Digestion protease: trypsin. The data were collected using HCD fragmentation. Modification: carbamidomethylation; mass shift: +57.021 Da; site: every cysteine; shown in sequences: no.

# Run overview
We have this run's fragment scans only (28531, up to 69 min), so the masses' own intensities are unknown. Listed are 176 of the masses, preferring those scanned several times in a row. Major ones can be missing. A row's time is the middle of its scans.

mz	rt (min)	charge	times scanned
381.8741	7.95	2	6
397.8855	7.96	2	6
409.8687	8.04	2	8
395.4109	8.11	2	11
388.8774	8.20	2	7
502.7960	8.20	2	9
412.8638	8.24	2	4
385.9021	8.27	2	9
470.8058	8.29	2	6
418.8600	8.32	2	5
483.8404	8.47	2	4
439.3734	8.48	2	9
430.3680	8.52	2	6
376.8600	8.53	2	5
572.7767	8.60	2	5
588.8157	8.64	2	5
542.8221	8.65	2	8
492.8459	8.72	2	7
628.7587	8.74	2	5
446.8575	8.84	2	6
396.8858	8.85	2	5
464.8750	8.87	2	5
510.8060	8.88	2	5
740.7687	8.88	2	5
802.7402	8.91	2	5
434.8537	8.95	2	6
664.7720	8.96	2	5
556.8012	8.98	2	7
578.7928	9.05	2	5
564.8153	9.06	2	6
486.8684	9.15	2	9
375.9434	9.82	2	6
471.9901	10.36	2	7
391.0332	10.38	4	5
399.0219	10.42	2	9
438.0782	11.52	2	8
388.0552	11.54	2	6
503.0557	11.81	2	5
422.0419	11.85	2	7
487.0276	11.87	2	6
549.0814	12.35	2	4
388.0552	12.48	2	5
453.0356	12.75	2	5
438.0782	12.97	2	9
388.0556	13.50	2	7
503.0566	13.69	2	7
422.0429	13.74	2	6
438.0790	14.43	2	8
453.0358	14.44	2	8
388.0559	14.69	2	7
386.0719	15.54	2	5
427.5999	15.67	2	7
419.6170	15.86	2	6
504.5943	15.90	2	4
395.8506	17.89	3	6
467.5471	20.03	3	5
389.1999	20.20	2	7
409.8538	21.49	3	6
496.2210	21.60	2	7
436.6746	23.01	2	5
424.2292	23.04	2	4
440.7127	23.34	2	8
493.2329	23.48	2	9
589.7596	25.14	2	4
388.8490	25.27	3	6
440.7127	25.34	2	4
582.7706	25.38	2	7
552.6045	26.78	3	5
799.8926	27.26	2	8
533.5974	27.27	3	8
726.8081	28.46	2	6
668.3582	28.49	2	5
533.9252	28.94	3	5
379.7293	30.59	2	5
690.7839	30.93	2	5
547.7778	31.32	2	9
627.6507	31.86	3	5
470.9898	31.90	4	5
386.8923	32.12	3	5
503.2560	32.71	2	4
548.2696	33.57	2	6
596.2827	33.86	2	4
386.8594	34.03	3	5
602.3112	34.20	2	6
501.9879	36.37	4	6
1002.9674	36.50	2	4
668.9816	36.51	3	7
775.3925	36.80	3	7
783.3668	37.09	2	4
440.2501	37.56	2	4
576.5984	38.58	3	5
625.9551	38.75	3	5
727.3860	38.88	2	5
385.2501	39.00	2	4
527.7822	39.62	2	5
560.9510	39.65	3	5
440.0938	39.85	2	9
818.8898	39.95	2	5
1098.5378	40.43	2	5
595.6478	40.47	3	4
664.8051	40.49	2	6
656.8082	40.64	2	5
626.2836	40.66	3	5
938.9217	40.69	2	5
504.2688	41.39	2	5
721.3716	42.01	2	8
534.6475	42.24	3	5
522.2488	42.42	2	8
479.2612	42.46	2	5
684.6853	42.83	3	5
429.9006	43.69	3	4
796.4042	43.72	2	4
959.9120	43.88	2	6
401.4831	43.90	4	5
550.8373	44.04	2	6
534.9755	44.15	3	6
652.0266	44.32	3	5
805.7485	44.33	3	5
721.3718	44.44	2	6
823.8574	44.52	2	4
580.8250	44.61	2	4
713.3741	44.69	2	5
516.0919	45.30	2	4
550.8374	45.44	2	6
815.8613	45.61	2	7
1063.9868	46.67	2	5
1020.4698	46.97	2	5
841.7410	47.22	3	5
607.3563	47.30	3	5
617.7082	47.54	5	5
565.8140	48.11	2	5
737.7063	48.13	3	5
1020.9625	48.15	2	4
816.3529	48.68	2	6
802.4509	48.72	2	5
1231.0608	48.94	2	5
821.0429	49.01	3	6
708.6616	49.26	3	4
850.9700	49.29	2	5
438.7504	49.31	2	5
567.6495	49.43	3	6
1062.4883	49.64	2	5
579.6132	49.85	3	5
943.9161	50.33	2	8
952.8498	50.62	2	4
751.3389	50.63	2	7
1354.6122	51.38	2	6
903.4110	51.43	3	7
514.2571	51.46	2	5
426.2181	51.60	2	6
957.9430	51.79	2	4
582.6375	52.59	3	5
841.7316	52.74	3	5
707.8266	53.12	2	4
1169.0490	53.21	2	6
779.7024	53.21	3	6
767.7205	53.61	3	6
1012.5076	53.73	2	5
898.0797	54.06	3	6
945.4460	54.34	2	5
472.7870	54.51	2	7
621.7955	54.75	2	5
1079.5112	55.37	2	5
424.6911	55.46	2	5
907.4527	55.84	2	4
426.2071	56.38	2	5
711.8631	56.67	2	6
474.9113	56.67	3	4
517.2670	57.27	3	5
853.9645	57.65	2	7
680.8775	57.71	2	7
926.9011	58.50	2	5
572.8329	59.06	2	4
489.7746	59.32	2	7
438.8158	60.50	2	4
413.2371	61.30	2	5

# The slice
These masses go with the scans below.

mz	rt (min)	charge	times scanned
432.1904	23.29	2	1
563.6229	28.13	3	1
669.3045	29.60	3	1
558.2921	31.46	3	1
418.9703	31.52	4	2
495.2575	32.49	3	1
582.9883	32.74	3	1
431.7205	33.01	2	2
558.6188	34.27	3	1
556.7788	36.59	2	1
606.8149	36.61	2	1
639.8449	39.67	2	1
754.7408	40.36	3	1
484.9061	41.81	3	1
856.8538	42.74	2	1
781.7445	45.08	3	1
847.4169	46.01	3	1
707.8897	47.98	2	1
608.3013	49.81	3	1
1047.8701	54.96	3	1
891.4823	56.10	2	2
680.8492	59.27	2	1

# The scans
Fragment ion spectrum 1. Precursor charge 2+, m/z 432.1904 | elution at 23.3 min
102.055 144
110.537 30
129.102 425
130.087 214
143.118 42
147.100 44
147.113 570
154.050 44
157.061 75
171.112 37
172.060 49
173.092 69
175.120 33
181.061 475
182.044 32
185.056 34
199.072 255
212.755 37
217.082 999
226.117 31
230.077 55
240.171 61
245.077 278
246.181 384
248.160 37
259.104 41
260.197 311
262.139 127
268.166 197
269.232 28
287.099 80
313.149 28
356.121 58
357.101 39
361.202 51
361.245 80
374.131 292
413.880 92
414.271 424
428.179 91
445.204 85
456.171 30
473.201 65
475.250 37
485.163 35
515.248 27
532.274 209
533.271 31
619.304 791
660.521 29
Best match: DESGNDVK [99%]
Fragment annotation: 217.08 a2; 619.30 y6; 147.11 y1; 129.10 y1-H2O; 246.18 y2; 374.13 internal SGND; 245.08 b2; 130.09 y1-NH3; 532.27 y5; 102.06 Imm-E; 287.10 internal GND; 230.08 internal ND; 259.10 internal SGN; 475.25 y4; 485.16 b5-H2O; 515.25 y5-NH3

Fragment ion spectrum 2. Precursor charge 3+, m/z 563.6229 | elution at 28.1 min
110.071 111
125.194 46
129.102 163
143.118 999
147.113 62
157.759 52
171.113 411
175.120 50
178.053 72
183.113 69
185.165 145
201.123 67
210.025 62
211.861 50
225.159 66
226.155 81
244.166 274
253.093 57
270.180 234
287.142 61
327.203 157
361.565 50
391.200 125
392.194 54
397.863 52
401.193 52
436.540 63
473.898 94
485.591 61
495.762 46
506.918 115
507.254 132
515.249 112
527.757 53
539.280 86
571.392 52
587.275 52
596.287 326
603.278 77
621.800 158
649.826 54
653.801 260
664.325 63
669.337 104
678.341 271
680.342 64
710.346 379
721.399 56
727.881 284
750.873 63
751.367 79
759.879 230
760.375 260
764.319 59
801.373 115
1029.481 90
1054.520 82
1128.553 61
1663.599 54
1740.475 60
Best match: GLVLDHGTRHPDM[+15.9949]PK [99%]
Fragment annotation: 143.12 a2; 171.11 b2; 710.35 y12++; 596.29 y10++; 727.88 y13-CH4SO++; 244.17 y2; 678.34 y12-CH4SO++; 760.38 y13++ isotope; 653.80 y11++; 270.18 b3; 759.88 y13++; 129.10 y1-H2O; 621.80 y11-CH4SO++; 327.20 y3-CH4SO; 507.25 y13+++ isotope; 391.20 y3; 506.92 y13+++; 110.07 Imm-H; 473.90 y12+++; 539.28 y5-CH4SO; 1054.52 y9; 226.16 y2-H2O; 751.37 y13-NH3++; 603.28 y5; 750.87 y13-H2O++; 147.11 y1; 253.09 internal DH; 649.83 b12++; 527.76 y9++; 587.28 y10-H2O++; 495.76 y9-CH4SO++

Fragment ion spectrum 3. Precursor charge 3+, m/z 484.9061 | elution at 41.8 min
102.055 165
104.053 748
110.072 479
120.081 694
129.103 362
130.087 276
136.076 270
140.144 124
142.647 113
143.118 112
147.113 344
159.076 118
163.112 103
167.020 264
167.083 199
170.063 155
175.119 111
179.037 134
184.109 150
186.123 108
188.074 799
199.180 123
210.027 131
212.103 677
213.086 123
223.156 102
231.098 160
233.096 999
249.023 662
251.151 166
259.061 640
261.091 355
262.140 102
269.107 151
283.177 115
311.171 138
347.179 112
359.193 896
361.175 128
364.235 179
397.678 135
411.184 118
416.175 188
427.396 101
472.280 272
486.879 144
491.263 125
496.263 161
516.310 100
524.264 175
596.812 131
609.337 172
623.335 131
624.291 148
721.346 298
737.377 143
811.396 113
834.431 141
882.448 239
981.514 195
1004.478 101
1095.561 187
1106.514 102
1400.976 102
Best match: MEPNVCIHLPDK [99%]
Fragment annotation: 233.10 a2; 359.19 y3; 104.05 Imm-M; 110.07 Imm-H; 129.10 y1-H2O; 261.09 b2; 147.11 y1; 721.35 internal PNVCIH; 130.09 y1-NH3; 472.28 y4; 882.45 y7; 981.51 y8; 1095.56 y9; 364.24 internal IHL; 524.26 internal CIHL; 609.34 y5; 102.06 Imm-E; 311.17 internal PNV; 596.81 y10++; 491.26 y8++; 411.18 internal CIH; 262.14 y2

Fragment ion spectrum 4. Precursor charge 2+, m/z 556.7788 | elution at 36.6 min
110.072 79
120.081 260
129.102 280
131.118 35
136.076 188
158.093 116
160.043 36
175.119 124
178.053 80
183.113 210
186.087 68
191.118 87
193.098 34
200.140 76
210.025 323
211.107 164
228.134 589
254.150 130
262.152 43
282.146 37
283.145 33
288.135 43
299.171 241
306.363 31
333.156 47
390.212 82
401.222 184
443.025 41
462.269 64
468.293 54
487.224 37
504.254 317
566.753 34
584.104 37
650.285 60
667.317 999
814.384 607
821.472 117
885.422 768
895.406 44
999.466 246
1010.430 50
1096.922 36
Best match: LNAFYNQSR [99%]
Fragment annotation: 667.32 y5; 885.42 y7; 814.38 y6; 228.13 b2; 504.25 y4; 120.08 Imm-F; 999.47 y8; 299.17 b3; 136.08 Imm-Y; 211.11 b2-NH3; 175.12 y1; 158.09 y1-NH3; 390.21 y3; 200.14 a2; 186.09 internal NA; 650.29 y5-NH3; 333.16 internal NAF; 262.15 y2; 282.15 b3-NH3; 487.22 y4-NH3

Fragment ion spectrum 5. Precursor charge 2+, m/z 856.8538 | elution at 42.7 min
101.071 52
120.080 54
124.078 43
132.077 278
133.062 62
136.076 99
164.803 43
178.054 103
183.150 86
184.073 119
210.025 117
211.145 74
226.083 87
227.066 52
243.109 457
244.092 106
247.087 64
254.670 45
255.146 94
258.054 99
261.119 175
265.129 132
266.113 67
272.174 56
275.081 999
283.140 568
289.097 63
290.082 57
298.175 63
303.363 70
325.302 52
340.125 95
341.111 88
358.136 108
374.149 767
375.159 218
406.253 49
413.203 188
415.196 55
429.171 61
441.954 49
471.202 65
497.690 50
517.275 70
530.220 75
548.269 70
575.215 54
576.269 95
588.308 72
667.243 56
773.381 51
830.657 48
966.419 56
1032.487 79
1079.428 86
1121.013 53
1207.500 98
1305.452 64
Best match: NCVPISDYGCTANQN [90%]
Fragment annotation: 275.08 b2; 374.15 b3; 243.11 y2-H2O; 375.16 y3; 413.20 internal PISD; 261.12 y2; 358.14 y3-NH3; 244.09 y2-NH3; 136.08 Imm-Y; 258.05 b2-NH3; 576.27 internal PISDY; 530.22 y5-NH3; 471.20 b4; 247.09 a2; 298.18 internal PIS; 133.06 y1; 429.17 y4-NH3; 415.20 internal TANQ; 101.07 Imm-Q

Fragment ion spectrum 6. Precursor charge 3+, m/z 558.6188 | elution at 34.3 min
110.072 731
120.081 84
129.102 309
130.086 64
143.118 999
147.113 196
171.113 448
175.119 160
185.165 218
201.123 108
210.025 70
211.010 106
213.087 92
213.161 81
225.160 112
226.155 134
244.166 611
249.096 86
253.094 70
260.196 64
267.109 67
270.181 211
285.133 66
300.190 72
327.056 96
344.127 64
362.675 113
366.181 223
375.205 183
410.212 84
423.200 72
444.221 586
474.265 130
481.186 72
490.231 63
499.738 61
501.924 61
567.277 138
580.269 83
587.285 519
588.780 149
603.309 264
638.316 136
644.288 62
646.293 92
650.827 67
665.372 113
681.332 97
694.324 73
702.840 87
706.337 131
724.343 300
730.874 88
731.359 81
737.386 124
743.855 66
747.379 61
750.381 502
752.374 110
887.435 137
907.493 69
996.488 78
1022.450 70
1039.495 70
Relative to scan 2, this peptide measures about 15.01 Da lighter. Recurring here: scan 2's b2, b3, y1 and y2. Shifted by that mass, divided by the ion's charge: that scan's y9 to 1039.50, y10++ to 588.78, y11++ to 646.29, y12++ to 702.84, y13++ to 752.37.
Best match: GLVLDHGTR[+0.9840]HPDMPK [90%]
Fragment annotation: 143.12 a2; 110.07 Imm-H; 244.17 y2; 587.29 y5; 171.11 b2; 129.10 y1-H2O; 724.34 y6; 185.17 internal LV-CO; 270.18 b3; 147.11 y1; 375.21 y3; 588.78 y10++; 226.16 y2-H2O; 706.34 y6-H2O; 362.68 y6++; 752.37 y13++; 213.09 internal PD; 646.29 y11++; 702.84 y12++; 580.27 y10-NH3++; 213.16 internal LV; 694.32 y12-NH3++; 481.19 internal HPDM; 423.20 internal LDHG; 253.09 internal DH; 1039.50 y9; 743.86 y13-NH3++; 130.09 y1-NH3; 344.13 internal PDM; 490.23 y4

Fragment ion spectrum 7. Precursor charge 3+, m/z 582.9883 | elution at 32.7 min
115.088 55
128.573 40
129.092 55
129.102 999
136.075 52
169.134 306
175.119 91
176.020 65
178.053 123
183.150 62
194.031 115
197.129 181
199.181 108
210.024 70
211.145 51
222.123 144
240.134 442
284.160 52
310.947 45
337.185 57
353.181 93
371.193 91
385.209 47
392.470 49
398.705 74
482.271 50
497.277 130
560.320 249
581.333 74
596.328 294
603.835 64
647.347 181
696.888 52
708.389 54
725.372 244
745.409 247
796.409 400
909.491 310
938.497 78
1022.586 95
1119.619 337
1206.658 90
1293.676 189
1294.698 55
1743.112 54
Best match: EKPVSSPILAEGHQVR [99%]
Fragment annotation: 240.13 b2-H2O; 796.41 y7; 1119.62 y10; 909.49 y8; 169.13 internal PV-CO; 596.33 y5; 560.32 y10++; 745.41 y14++; 725.37 b7; 1293.68 y12; 197.13 internal PV; 647.35 y12++; 497.28 y14+++; 1022.59 b10; 175.12 y1; 371.19 internal PVSS; 1206.66 y11; 581.33 internal PVSSPI; 398.71 y7++; 603.84 y11++; 183.15 internal PI-CO; 337.19 b3-H2O; 284.16 internal PVS; 696.89 y13++; 211.15 internal PI; 385.21 internal SSPI

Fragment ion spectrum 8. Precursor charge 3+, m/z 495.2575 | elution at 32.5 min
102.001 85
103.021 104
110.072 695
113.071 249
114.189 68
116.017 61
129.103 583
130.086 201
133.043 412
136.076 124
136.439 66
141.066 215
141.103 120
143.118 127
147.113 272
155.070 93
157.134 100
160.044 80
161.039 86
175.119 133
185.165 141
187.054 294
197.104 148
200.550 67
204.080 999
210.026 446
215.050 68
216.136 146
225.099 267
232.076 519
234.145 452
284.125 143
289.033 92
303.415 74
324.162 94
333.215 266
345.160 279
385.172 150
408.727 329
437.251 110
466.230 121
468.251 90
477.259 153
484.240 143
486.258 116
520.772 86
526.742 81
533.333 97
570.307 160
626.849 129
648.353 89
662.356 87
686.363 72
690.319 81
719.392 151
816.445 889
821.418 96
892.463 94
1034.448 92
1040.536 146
Best match: CAIVSHPADTVVSK [99%]
Fragment annotation: 204.08 a2; 816.45 y8; 110.07 Imm-H; 129.10 y1-H2O; 232.08 b2; 234.15 y2; 133.04 a1; 408.73 y8++; 345.16 b3; 147.11 y1; 225.10 internal SH; 333.22 y3; 130.09 y1-NH3; 570.31 y11++; 477.26 y9++; 719.39 y7; 385.17 internal PADT; 197.10 internal SH-CO; 216.14 y2-H2O; 1040.54 y10; 484.24 internal PADTV; 284.13 internal PAD; 626.85 y12++; 437.25 internal IVSH; 533.33 y5; 468.25 y9-H2O++; 648.35 y6; 520.77 y10++; 526.74 b10++

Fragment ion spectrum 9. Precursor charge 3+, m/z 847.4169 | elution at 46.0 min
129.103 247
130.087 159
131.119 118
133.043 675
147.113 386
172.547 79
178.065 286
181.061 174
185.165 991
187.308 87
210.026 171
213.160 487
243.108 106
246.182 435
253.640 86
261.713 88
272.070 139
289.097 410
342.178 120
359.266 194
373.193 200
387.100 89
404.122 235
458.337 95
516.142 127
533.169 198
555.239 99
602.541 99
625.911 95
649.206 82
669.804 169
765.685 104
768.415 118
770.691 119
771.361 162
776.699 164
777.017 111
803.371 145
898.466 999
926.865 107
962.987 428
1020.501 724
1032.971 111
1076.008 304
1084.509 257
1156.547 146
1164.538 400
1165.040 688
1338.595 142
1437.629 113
Best match: VLCQDEPYTERDFAETQVIVK [99%]
Fragment annotation: 898.47 y15++; 185.17 a2; 1020.50 y17++; 1165.04 y19++ isotope; 133.04 Imm-C(cam); 213.16 b2; 246.18 y2; 962.99 y16++; 289.10 internal CQ; 1164.54 y19++; 147.11 y1; 1076.01 y18-NH3++; 129.10 y1-H2O; 404.12 internal CQD; 373.19 b3; 533.17 internal CQDE; 359.27 y3; 776.70 y19+++; 130.09 y1-NH3; 768.42 y13++; 458.34 y4

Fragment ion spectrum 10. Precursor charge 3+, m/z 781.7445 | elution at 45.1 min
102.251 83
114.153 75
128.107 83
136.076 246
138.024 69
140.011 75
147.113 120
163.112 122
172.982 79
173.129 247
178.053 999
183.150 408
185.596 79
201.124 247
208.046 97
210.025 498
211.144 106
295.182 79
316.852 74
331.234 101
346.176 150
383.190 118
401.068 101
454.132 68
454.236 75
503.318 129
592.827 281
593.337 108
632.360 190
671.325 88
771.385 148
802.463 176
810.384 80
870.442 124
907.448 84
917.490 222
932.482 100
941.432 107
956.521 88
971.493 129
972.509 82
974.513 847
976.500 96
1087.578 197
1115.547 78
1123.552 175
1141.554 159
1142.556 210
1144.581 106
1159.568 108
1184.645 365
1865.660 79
Best match: VTYINAHATSTPIGDGIEATAIK [99%]
Fragment annotation: 974.51 y10; 183.15 internal PI-CO; 1184.65 y12; 592.83 y12++; 173.13 a2; 201.12 b2; 136.08 Imm-Y; 917.49 y9; 1142.56 b11-NH3; 632.36 y6; 802.46 y8; 1141.55 b11-H2O; 346.18 b3-H2O; 771.39 b15++; 503.32 y5; 971.49 b9; 870.44 b8; 147.11 y1; 383.19 internal PIGD; 1159.57 b11; 211.14 internal PI; 331.23 y3

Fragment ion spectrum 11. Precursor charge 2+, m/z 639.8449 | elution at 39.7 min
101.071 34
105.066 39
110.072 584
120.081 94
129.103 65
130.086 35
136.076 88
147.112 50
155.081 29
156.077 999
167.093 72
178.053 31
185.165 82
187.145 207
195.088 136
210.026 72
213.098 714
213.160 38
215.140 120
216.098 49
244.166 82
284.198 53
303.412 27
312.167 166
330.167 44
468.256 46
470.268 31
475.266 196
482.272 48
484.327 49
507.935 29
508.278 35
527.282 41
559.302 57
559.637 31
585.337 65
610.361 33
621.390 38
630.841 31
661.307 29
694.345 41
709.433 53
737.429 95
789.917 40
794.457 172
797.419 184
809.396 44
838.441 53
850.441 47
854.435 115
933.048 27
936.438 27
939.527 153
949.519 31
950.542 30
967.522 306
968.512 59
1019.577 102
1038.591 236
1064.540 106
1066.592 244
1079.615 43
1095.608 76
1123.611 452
Best match: TLDVRPDGIVGH [99%]
Fragment annotation: 156.08 y1; 213.10 y2; 110.07 Imm-H; 1123.61 b11; 967.52 b9; 1066.59 b10; 1038.59 a10; 187.15 a2; 475.27 y9++; 797.42 b7; 312.17 y3; 939.53 a9; 195.09 y2-H2O; 215.14 b2; 854.44 b8; 1064.54 y10; 185.17 internal IV-CO; 585.34 b5; 482.27 y5; 468.26 internal DVRP; 330.17 b3; 694.35 y7; 213.16 internal IV; 949.52 y9; 630.84 precursor-H2O++

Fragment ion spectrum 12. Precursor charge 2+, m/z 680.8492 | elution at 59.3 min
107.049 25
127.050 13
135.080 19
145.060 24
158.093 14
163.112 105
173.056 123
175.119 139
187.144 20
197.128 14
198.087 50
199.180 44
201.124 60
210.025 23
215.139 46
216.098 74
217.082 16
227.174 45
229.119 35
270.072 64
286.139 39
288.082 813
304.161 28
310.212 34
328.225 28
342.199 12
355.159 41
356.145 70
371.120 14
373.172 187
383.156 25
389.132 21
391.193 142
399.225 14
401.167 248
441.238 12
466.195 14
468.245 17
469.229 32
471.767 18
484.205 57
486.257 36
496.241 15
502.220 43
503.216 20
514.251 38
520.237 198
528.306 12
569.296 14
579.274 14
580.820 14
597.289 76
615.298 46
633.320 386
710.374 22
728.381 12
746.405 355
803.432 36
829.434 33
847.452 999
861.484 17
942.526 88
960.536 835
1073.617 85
Best match: DGDILTLLESER [99%]
Fragment annotation: 847.45 y7; 960.54 y8; 288.08 b3; 633.32 y5; 746.41 y6; 401.17 b4; 520.24 y4; 373.17 a4; 391.19 y3; 175.12 y1; 173.06 b2; 942.53 y8-H2O; 1073.62 y9; 597.29 b6-H2O; 270.07 b3-H2O; 201.12 internal DI-CO; 215.14 internal LT; 615.30 b6; 227.17 internal IL; 199.18 internal IL-CO; 286.14 internal GDI; 514.25 b5; 486.26 a5; 229.12 internal DI; 310.21 internal ILT-H2O; 829.43 y7-H2O; 328.23 internal ILT; 304.16 y2; 383.16 b4-H2O; 145.06 a2; 710.37 b7-H2O; 187.14 internal LT-CO; 471.77 y8-H2O++; 217.08 internal ES; 496.24 b5-H2O; 158.09 y1-NH3; 399.23 internal GDIL; 197.13 internal LT-H2O; 728.38 b7; 528.31 y9-H2O++

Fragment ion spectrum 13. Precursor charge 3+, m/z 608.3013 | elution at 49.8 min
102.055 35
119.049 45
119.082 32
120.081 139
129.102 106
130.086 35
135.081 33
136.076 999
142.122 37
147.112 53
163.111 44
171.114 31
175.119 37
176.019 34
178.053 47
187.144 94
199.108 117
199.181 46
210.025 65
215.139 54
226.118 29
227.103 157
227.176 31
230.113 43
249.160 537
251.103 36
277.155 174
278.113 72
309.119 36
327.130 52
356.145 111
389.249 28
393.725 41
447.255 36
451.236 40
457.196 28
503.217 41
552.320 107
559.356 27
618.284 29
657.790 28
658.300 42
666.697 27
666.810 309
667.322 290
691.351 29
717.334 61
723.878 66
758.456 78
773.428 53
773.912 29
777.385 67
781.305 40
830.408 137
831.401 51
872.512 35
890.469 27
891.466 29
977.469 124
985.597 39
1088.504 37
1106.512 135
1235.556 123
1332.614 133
Best match: YLLTPEEFYDYNKK [99%]
Fragment annotation: 136.08 Imm-Y; 249.16 a2; 666.81 y10++; 277.16 b2; 227.10 internal PE; 120.08 Imm-F; 830.41 y6; 1106.51 y8; 1332.61 y10; 977.47 y7; 1235.56 y9; 199.11 internal TP; 356.15 internal PEE; 552.32 y4; 129.10 y1-H2O; 187.14 internal LT-CO; 278.11 internal YN; 717.33 y11++; 215.14 internal LT; 147.11 y1; 199.18 internal LL-CO; 658.30 y10-NH3++; 503.22 internal PEEF; 781.31 internal PEEFYD; 1088.50 y8-H2O; 102.06 Imm-E; 130.09 y1-NH3; 171.11 internal TP-CO; 227.18 internal LL; 618.28 y9++; 457.20 internal TPEE; 389.25 y3

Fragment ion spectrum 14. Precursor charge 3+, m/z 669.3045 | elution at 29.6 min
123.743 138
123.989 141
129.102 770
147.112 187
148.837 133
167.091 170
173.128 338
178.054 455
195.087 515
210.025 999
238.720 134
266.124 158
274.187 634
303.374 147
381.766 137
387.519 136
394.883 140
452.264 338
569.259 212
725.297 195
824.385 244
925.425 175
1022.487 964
Best match: GHAEDSQMKPTSYGQDVR [90%]
Fragment annotation: 1022.49 y9; 274.19 y2; 195.09 b2; 824.39 y7; 925.43 y8; 167.09 a2; 266.12 b3

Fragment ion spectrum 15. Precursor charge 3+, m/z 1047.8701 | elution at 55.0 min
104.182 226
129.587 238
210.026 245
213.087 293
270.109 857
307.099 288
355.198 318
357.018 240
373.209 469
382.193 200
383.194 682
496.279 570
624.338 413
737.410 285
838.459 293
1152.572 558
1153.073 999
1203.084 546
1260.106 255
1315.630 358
Best match: DPGLIQLTPGVQLESSKDDLGQVYNTPEK [90%]
Fragment annotation: 1153.07 y21++ isotope; 270.11 b3; 383.19 b4; 496.28 b5; 1152.57 y21++; 1203.08 y22++; 373.21 y3; 624.34 b6; 355.20 y3-H2O; 838.46 b8; 213.09 b2; 737.41 b7

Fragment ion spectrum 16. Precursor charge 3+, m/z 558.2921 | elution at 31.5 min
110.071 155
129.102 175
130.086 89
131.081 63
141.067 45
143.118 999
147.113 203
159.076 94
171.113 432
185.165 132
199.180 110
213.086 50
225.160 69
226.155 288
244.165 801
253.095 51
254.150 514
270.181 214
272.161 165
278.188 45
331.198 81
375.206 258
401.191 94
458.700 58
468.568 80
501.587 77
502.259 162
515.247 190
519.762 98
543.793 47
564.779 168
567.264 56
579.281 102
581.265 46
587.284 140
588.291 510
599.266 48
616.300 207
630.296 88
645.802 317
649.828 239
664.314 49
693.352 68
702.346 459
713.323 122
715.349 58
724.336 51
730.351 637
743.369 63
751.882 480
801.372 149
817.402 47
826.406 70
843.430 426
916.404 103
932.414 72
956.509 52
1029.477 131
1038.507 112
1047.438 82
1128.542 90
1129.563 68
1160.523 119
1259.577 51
Compared with scan 6, this peptide measures about 0.98 Da lighter. Recurring here: scan 6's b2, b3, y1, y2, y3, y5 and y6. Moved by the same mass, divided by the ion's charge: scan 6's y9 to 1038.51, y10++ to 588.29, y11++ to 645.80, y12++ to 702.35, y13++ to 751.88.
Best match: GLVLDHGTRHPDMPK [99%]
Fragment annotation: 143.12 a2; 244.17 y2; 588.29 y10++; 751.88 y13++; 702.35 y12++; 171.11 b2; 645.80 y11++; 226.16 y2-H2O; 375.21 y3; 649.83 b12++; 270.18 b3; 147.11 y1; 129.10 y1-H2O; 110.07 Imm-H; 587.28 y5; 1038.51 y9; 579.28 y10-H2O++; 519.76 y9++; 159.08 internal GT; 130.09 y1-NH3; 468.57 y12+++; 501.59 y13+++; 131.08 internal GT-CO; 743.37 y13-NH3++; 715.35 b13++; 724.34 y6; 253.10 internal DH; 213.09 internal PD; 543.79 b10++; 141.07 internal GT-H2O

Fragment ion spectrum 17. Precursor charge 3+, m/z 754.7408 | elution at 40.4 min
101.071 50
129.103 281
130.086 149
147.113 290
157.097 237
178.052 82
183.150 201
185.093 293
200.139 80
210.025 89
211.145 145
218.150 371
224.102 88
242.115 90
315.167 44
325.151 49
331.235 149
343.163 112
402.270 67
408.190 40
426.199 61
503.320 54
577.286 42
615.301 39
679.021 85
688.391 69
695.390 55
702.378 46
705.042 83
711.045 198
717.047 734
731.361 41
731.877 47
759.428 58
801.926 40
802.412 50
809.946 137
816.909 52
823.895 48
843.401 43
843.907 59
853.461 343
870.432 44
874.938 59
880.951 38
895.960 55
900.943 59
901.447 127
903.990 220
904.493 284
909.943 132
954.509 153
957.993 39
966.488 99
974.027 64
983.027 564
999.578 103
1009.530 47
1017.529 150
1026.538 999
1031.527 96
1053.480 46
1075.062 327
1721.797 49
Best match: IPSGTTSTQSFRPTIGQTAIAK [99%]
Fragment annotation: 1026.54 y20++; 717.05 y21+++; 983.03 y19++; 218.15 y2; 853.46 y16++; 1075.06 y21++; 185.09 internal PS; 147.11 y1; 904.49 y17++ isotope; 129.10 y1-H2O; 157.10 internal PS-CO; 903.99 y17++; 183.15 a2; 954.51 y18++; 1017.53 y20-H2O++; 130.09 y1-NH3; 331.24 y3; 211.15 b2; 809.95 y15++; 343.16 internal PSGT; 999.58 y10; 966.49 b19++; 242.12 internal PSG; 224.10 internal PSG-H2O; 200.14 y2-H2O; 688.39 y7; 402.27 y4; 974.03 y19-H2O++; 759.43 y14++; 695.39 y13++; 503.32 y5; 101.07 Imm-Q; 731.36 b14++; 957.99 b19-NH3++

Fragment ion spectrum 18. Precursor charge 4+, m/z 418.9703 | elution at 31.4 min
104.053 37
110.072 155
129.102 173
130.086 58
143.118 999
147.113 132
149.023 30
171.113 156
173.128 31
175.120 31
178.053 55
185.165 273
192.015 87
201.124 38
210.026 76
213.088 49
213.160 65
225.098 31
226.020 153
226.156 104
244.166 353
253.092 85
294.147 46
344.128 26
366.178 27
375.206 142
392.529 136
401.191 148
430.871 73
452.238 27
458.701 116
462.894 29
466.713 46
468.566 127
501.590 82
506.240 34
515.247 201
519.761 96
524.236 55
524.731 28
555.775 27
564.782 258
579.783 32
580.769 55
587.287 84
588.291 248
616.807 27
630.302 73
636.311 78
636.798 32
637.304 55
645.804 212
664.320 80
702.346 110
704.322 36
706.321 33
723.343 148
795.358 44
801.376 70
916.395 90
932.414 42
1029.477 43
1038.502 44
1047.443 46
Same neutral mass as scan 16, in a different charge state and at about the same time. The peaks in common include that scan's y3, y5, y9++, y10++, y11++, y12++, y12+++ and y13+++.
Best match: GLVLDHGTRHPDMPK [99%]
Fragment annotation: 143.12 a2; 244.17 y2; 185.17 internal LV-CO; 588.29 y10++; 645.80 y11++; 129.10 y1-H2O; 171.11 b2; 110.07 Imm-H; 375.21 y3; 392.53 y10+++; 147.11 y1; 468.57 y12+++; 702.35 y12++; 226.16 y2-H2O; 519.76 y9++; 253.09 internal DH; 587.29 y5; 501.59 y13+++; 430.87 y11+++; 213.16 internal LV; 130.09 y1-NH3; 213.09 internal PD; 294.15 y5++; 104.05 Imm-M; 636.80 y11-H2O++; 579.78 y10-NH3++; 225.10 internal DH-CO; 452.24 internal HGTR; 366.18 internal LDH; 344.13 internal PDM

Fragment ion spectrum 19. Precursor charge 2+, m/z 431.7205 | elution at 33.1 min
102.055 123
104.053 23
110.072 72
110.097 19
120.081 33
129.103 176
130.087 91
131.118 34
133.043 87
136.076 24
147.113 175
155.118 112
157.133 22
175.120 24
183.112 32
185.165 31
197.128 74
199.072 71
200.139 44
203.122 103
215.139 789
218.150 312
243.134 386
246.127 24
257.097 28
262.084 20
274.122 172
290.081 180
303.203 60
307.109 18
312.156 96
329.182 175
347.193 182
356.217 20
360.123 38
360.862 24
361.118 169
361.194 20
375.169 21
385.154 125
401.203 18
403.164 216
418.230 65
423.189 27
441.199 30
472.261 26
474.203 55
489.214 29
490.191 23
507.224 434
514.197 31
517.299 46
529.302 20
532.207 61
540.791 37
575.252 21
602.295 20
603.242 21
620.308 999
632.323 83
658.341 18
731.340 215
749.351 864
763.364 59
Best match: IELCEAK [99%]
Fragment annotation: 620.31 y5; 749.35 y6; 215.14 a2; 507.22 y4; 243.13 b2; 218.15 y2; 403.16 internal ELC; 731.34 y6-H2O; 347.19 y3; 290.08 internal CE; 129.10 y1-H2O; 147.11 y1; 329.18 y3-H2O; 274.12 internal LC; 361.12 internal CEA; 385.15 internal ELC-H2O; 102.06 Imm-E; 130.09 y1-NH3; 133.04 Imm-C(cam); 532.21 internal ELCE; 474.20 internal LCEA; 200.14 y2-H2O; 489.21 y4-H2O; 246.13 internal LC-CO; 262.08 internal CE-CO; 602.30 y5-H2O; 356.22 b3

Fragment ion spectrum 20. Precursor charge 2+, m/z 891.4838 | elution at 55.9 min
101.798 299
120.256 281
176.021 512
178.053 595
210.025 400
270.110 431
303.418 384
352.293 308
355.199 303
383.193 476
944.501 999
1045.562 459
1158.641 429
Best match: DPGLIQLTPGVQLESSK [90%]
Fragment annotation: 944.50 y9; 383.19 b4; 1045.56 y10; 270.11 b3; 1158.64 y11; 355.20 a4

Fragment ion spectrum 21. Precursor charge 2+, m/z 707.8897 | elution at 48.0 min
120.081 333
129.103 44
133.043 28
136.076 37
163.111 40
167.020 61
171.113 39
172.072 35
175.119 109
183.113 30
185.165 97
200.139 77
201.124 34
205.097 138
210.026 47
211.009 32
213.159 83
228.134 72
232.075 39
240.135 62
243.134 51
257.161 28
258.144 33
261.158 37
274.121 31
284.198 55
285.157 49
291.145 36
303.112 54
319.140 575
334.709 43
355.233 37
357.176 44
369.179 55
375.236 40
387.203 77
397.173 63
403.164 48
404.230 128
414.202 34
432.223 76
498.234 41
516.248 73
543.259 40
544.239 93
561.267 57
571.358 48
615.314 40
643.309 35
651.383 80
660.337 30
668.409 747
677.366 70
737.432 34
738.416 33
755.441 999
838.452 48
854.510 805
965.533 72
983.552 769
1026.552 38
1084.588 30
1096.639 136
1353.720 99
Best match: FGNLEVSPPVTVR [99%]
Fragment annotation: 755.44 y7; 854.51 y8; 983.55 y9; 668.41 y6; 319.14 b3; 120.08 Imm-F; 205.10 b2; 1096.64 y10; 404.23 a4; 175.12 y1; 544.24 b5-NH3; 651.38 y6-NH3; 200.14 internal NL-CO; 432.22 b4; 228.13 internal NL; 561.27 b5; 243.13 internal LE; 285.16 internal GNL; 571.36 y5; 357.18 internal NLE; 334.71 y6++; 543.26 b5-H2O; 375.24 y3; 291.15 a3; 172.07 internal GN; 643.31 b6-NH3; 201.12 internal VT; 737.43 y7-H2O; 738.42 y7-NH3; 183.11 internal VT-H2O; 660.34 b6; 257.16 y2-NH3

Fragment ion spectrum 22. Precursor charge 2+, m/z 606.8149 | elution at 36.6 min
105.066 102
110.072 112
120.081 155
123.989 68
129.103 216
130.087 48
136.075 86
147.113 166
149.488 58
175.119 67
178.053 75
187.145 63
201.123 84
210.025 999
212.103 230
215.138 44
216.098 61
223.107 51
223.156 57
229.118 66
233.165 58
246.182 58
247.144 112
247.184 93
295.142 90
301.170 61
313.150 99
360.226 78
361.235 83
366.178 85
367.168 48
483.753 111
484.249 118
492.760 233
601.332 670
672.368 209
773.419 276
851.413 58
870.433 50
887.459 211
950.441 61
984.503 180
Best match: IDPNTAPLSER [99%]
Fragment annotation: 601.33 y5; 773.42 y7; 492.76 y9++; 887.46 y8; 672.37 y6; 984.50 y9; 484.25 y9-NH3++; 483.75 y9-H2O++; 313.15 internal PNT; 295.14 internal PNT-H2O; 201.12 a2; 175.12 y1; 229.12 b2; 301.17 y5++; 870.43 y8-NH3

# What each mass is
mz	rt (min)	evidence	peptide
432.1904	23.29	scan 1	DESGNDVK
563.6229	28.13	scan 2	GLVLDHGTRHPDM[+15.9949]PK
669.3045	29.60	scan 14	GHAEDSQMKPTSYGQDVR
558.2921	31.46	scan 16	GLVLDHGTRHPDMPK
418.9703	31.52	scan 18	GLVLDHGTRHPDMPK
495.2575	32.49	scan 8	CAIVSHPADTVVSK
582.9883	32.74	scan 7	EKPVSSPILAEGHQVR
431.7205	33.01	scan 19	IELCEAK
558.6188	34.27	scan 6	GLVLDHGTR[+0.9840]HPDMPK
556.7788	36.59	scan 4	LNAFYNQSR
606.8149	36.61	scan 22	IDPNTAPLSER
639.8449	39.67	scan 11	TLDVRPDGIVGH
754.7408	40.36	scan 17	IPSGTTSTQSFRPTIGQTAIAK
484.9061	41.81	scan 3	MEPNVCIHLPDK
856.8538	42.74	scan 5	NCVPISDYGCTANQN
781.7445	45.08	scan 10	VTYINAHATSTPIGDGIEATAIK
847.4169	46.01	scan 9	VLCQDEPYTERDFAETQVIVK
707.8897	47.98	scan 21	FGNLEVSPPVTVR
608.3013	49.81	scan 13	YLLTPEEFYDYNKK
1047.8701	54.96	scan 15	DPGLIQLTPGVQLESSKDDLGQVYNTPEK
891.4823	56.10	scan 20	DPGLIQLTPGVQLESSK
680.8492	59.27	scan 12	DGDILTLLESER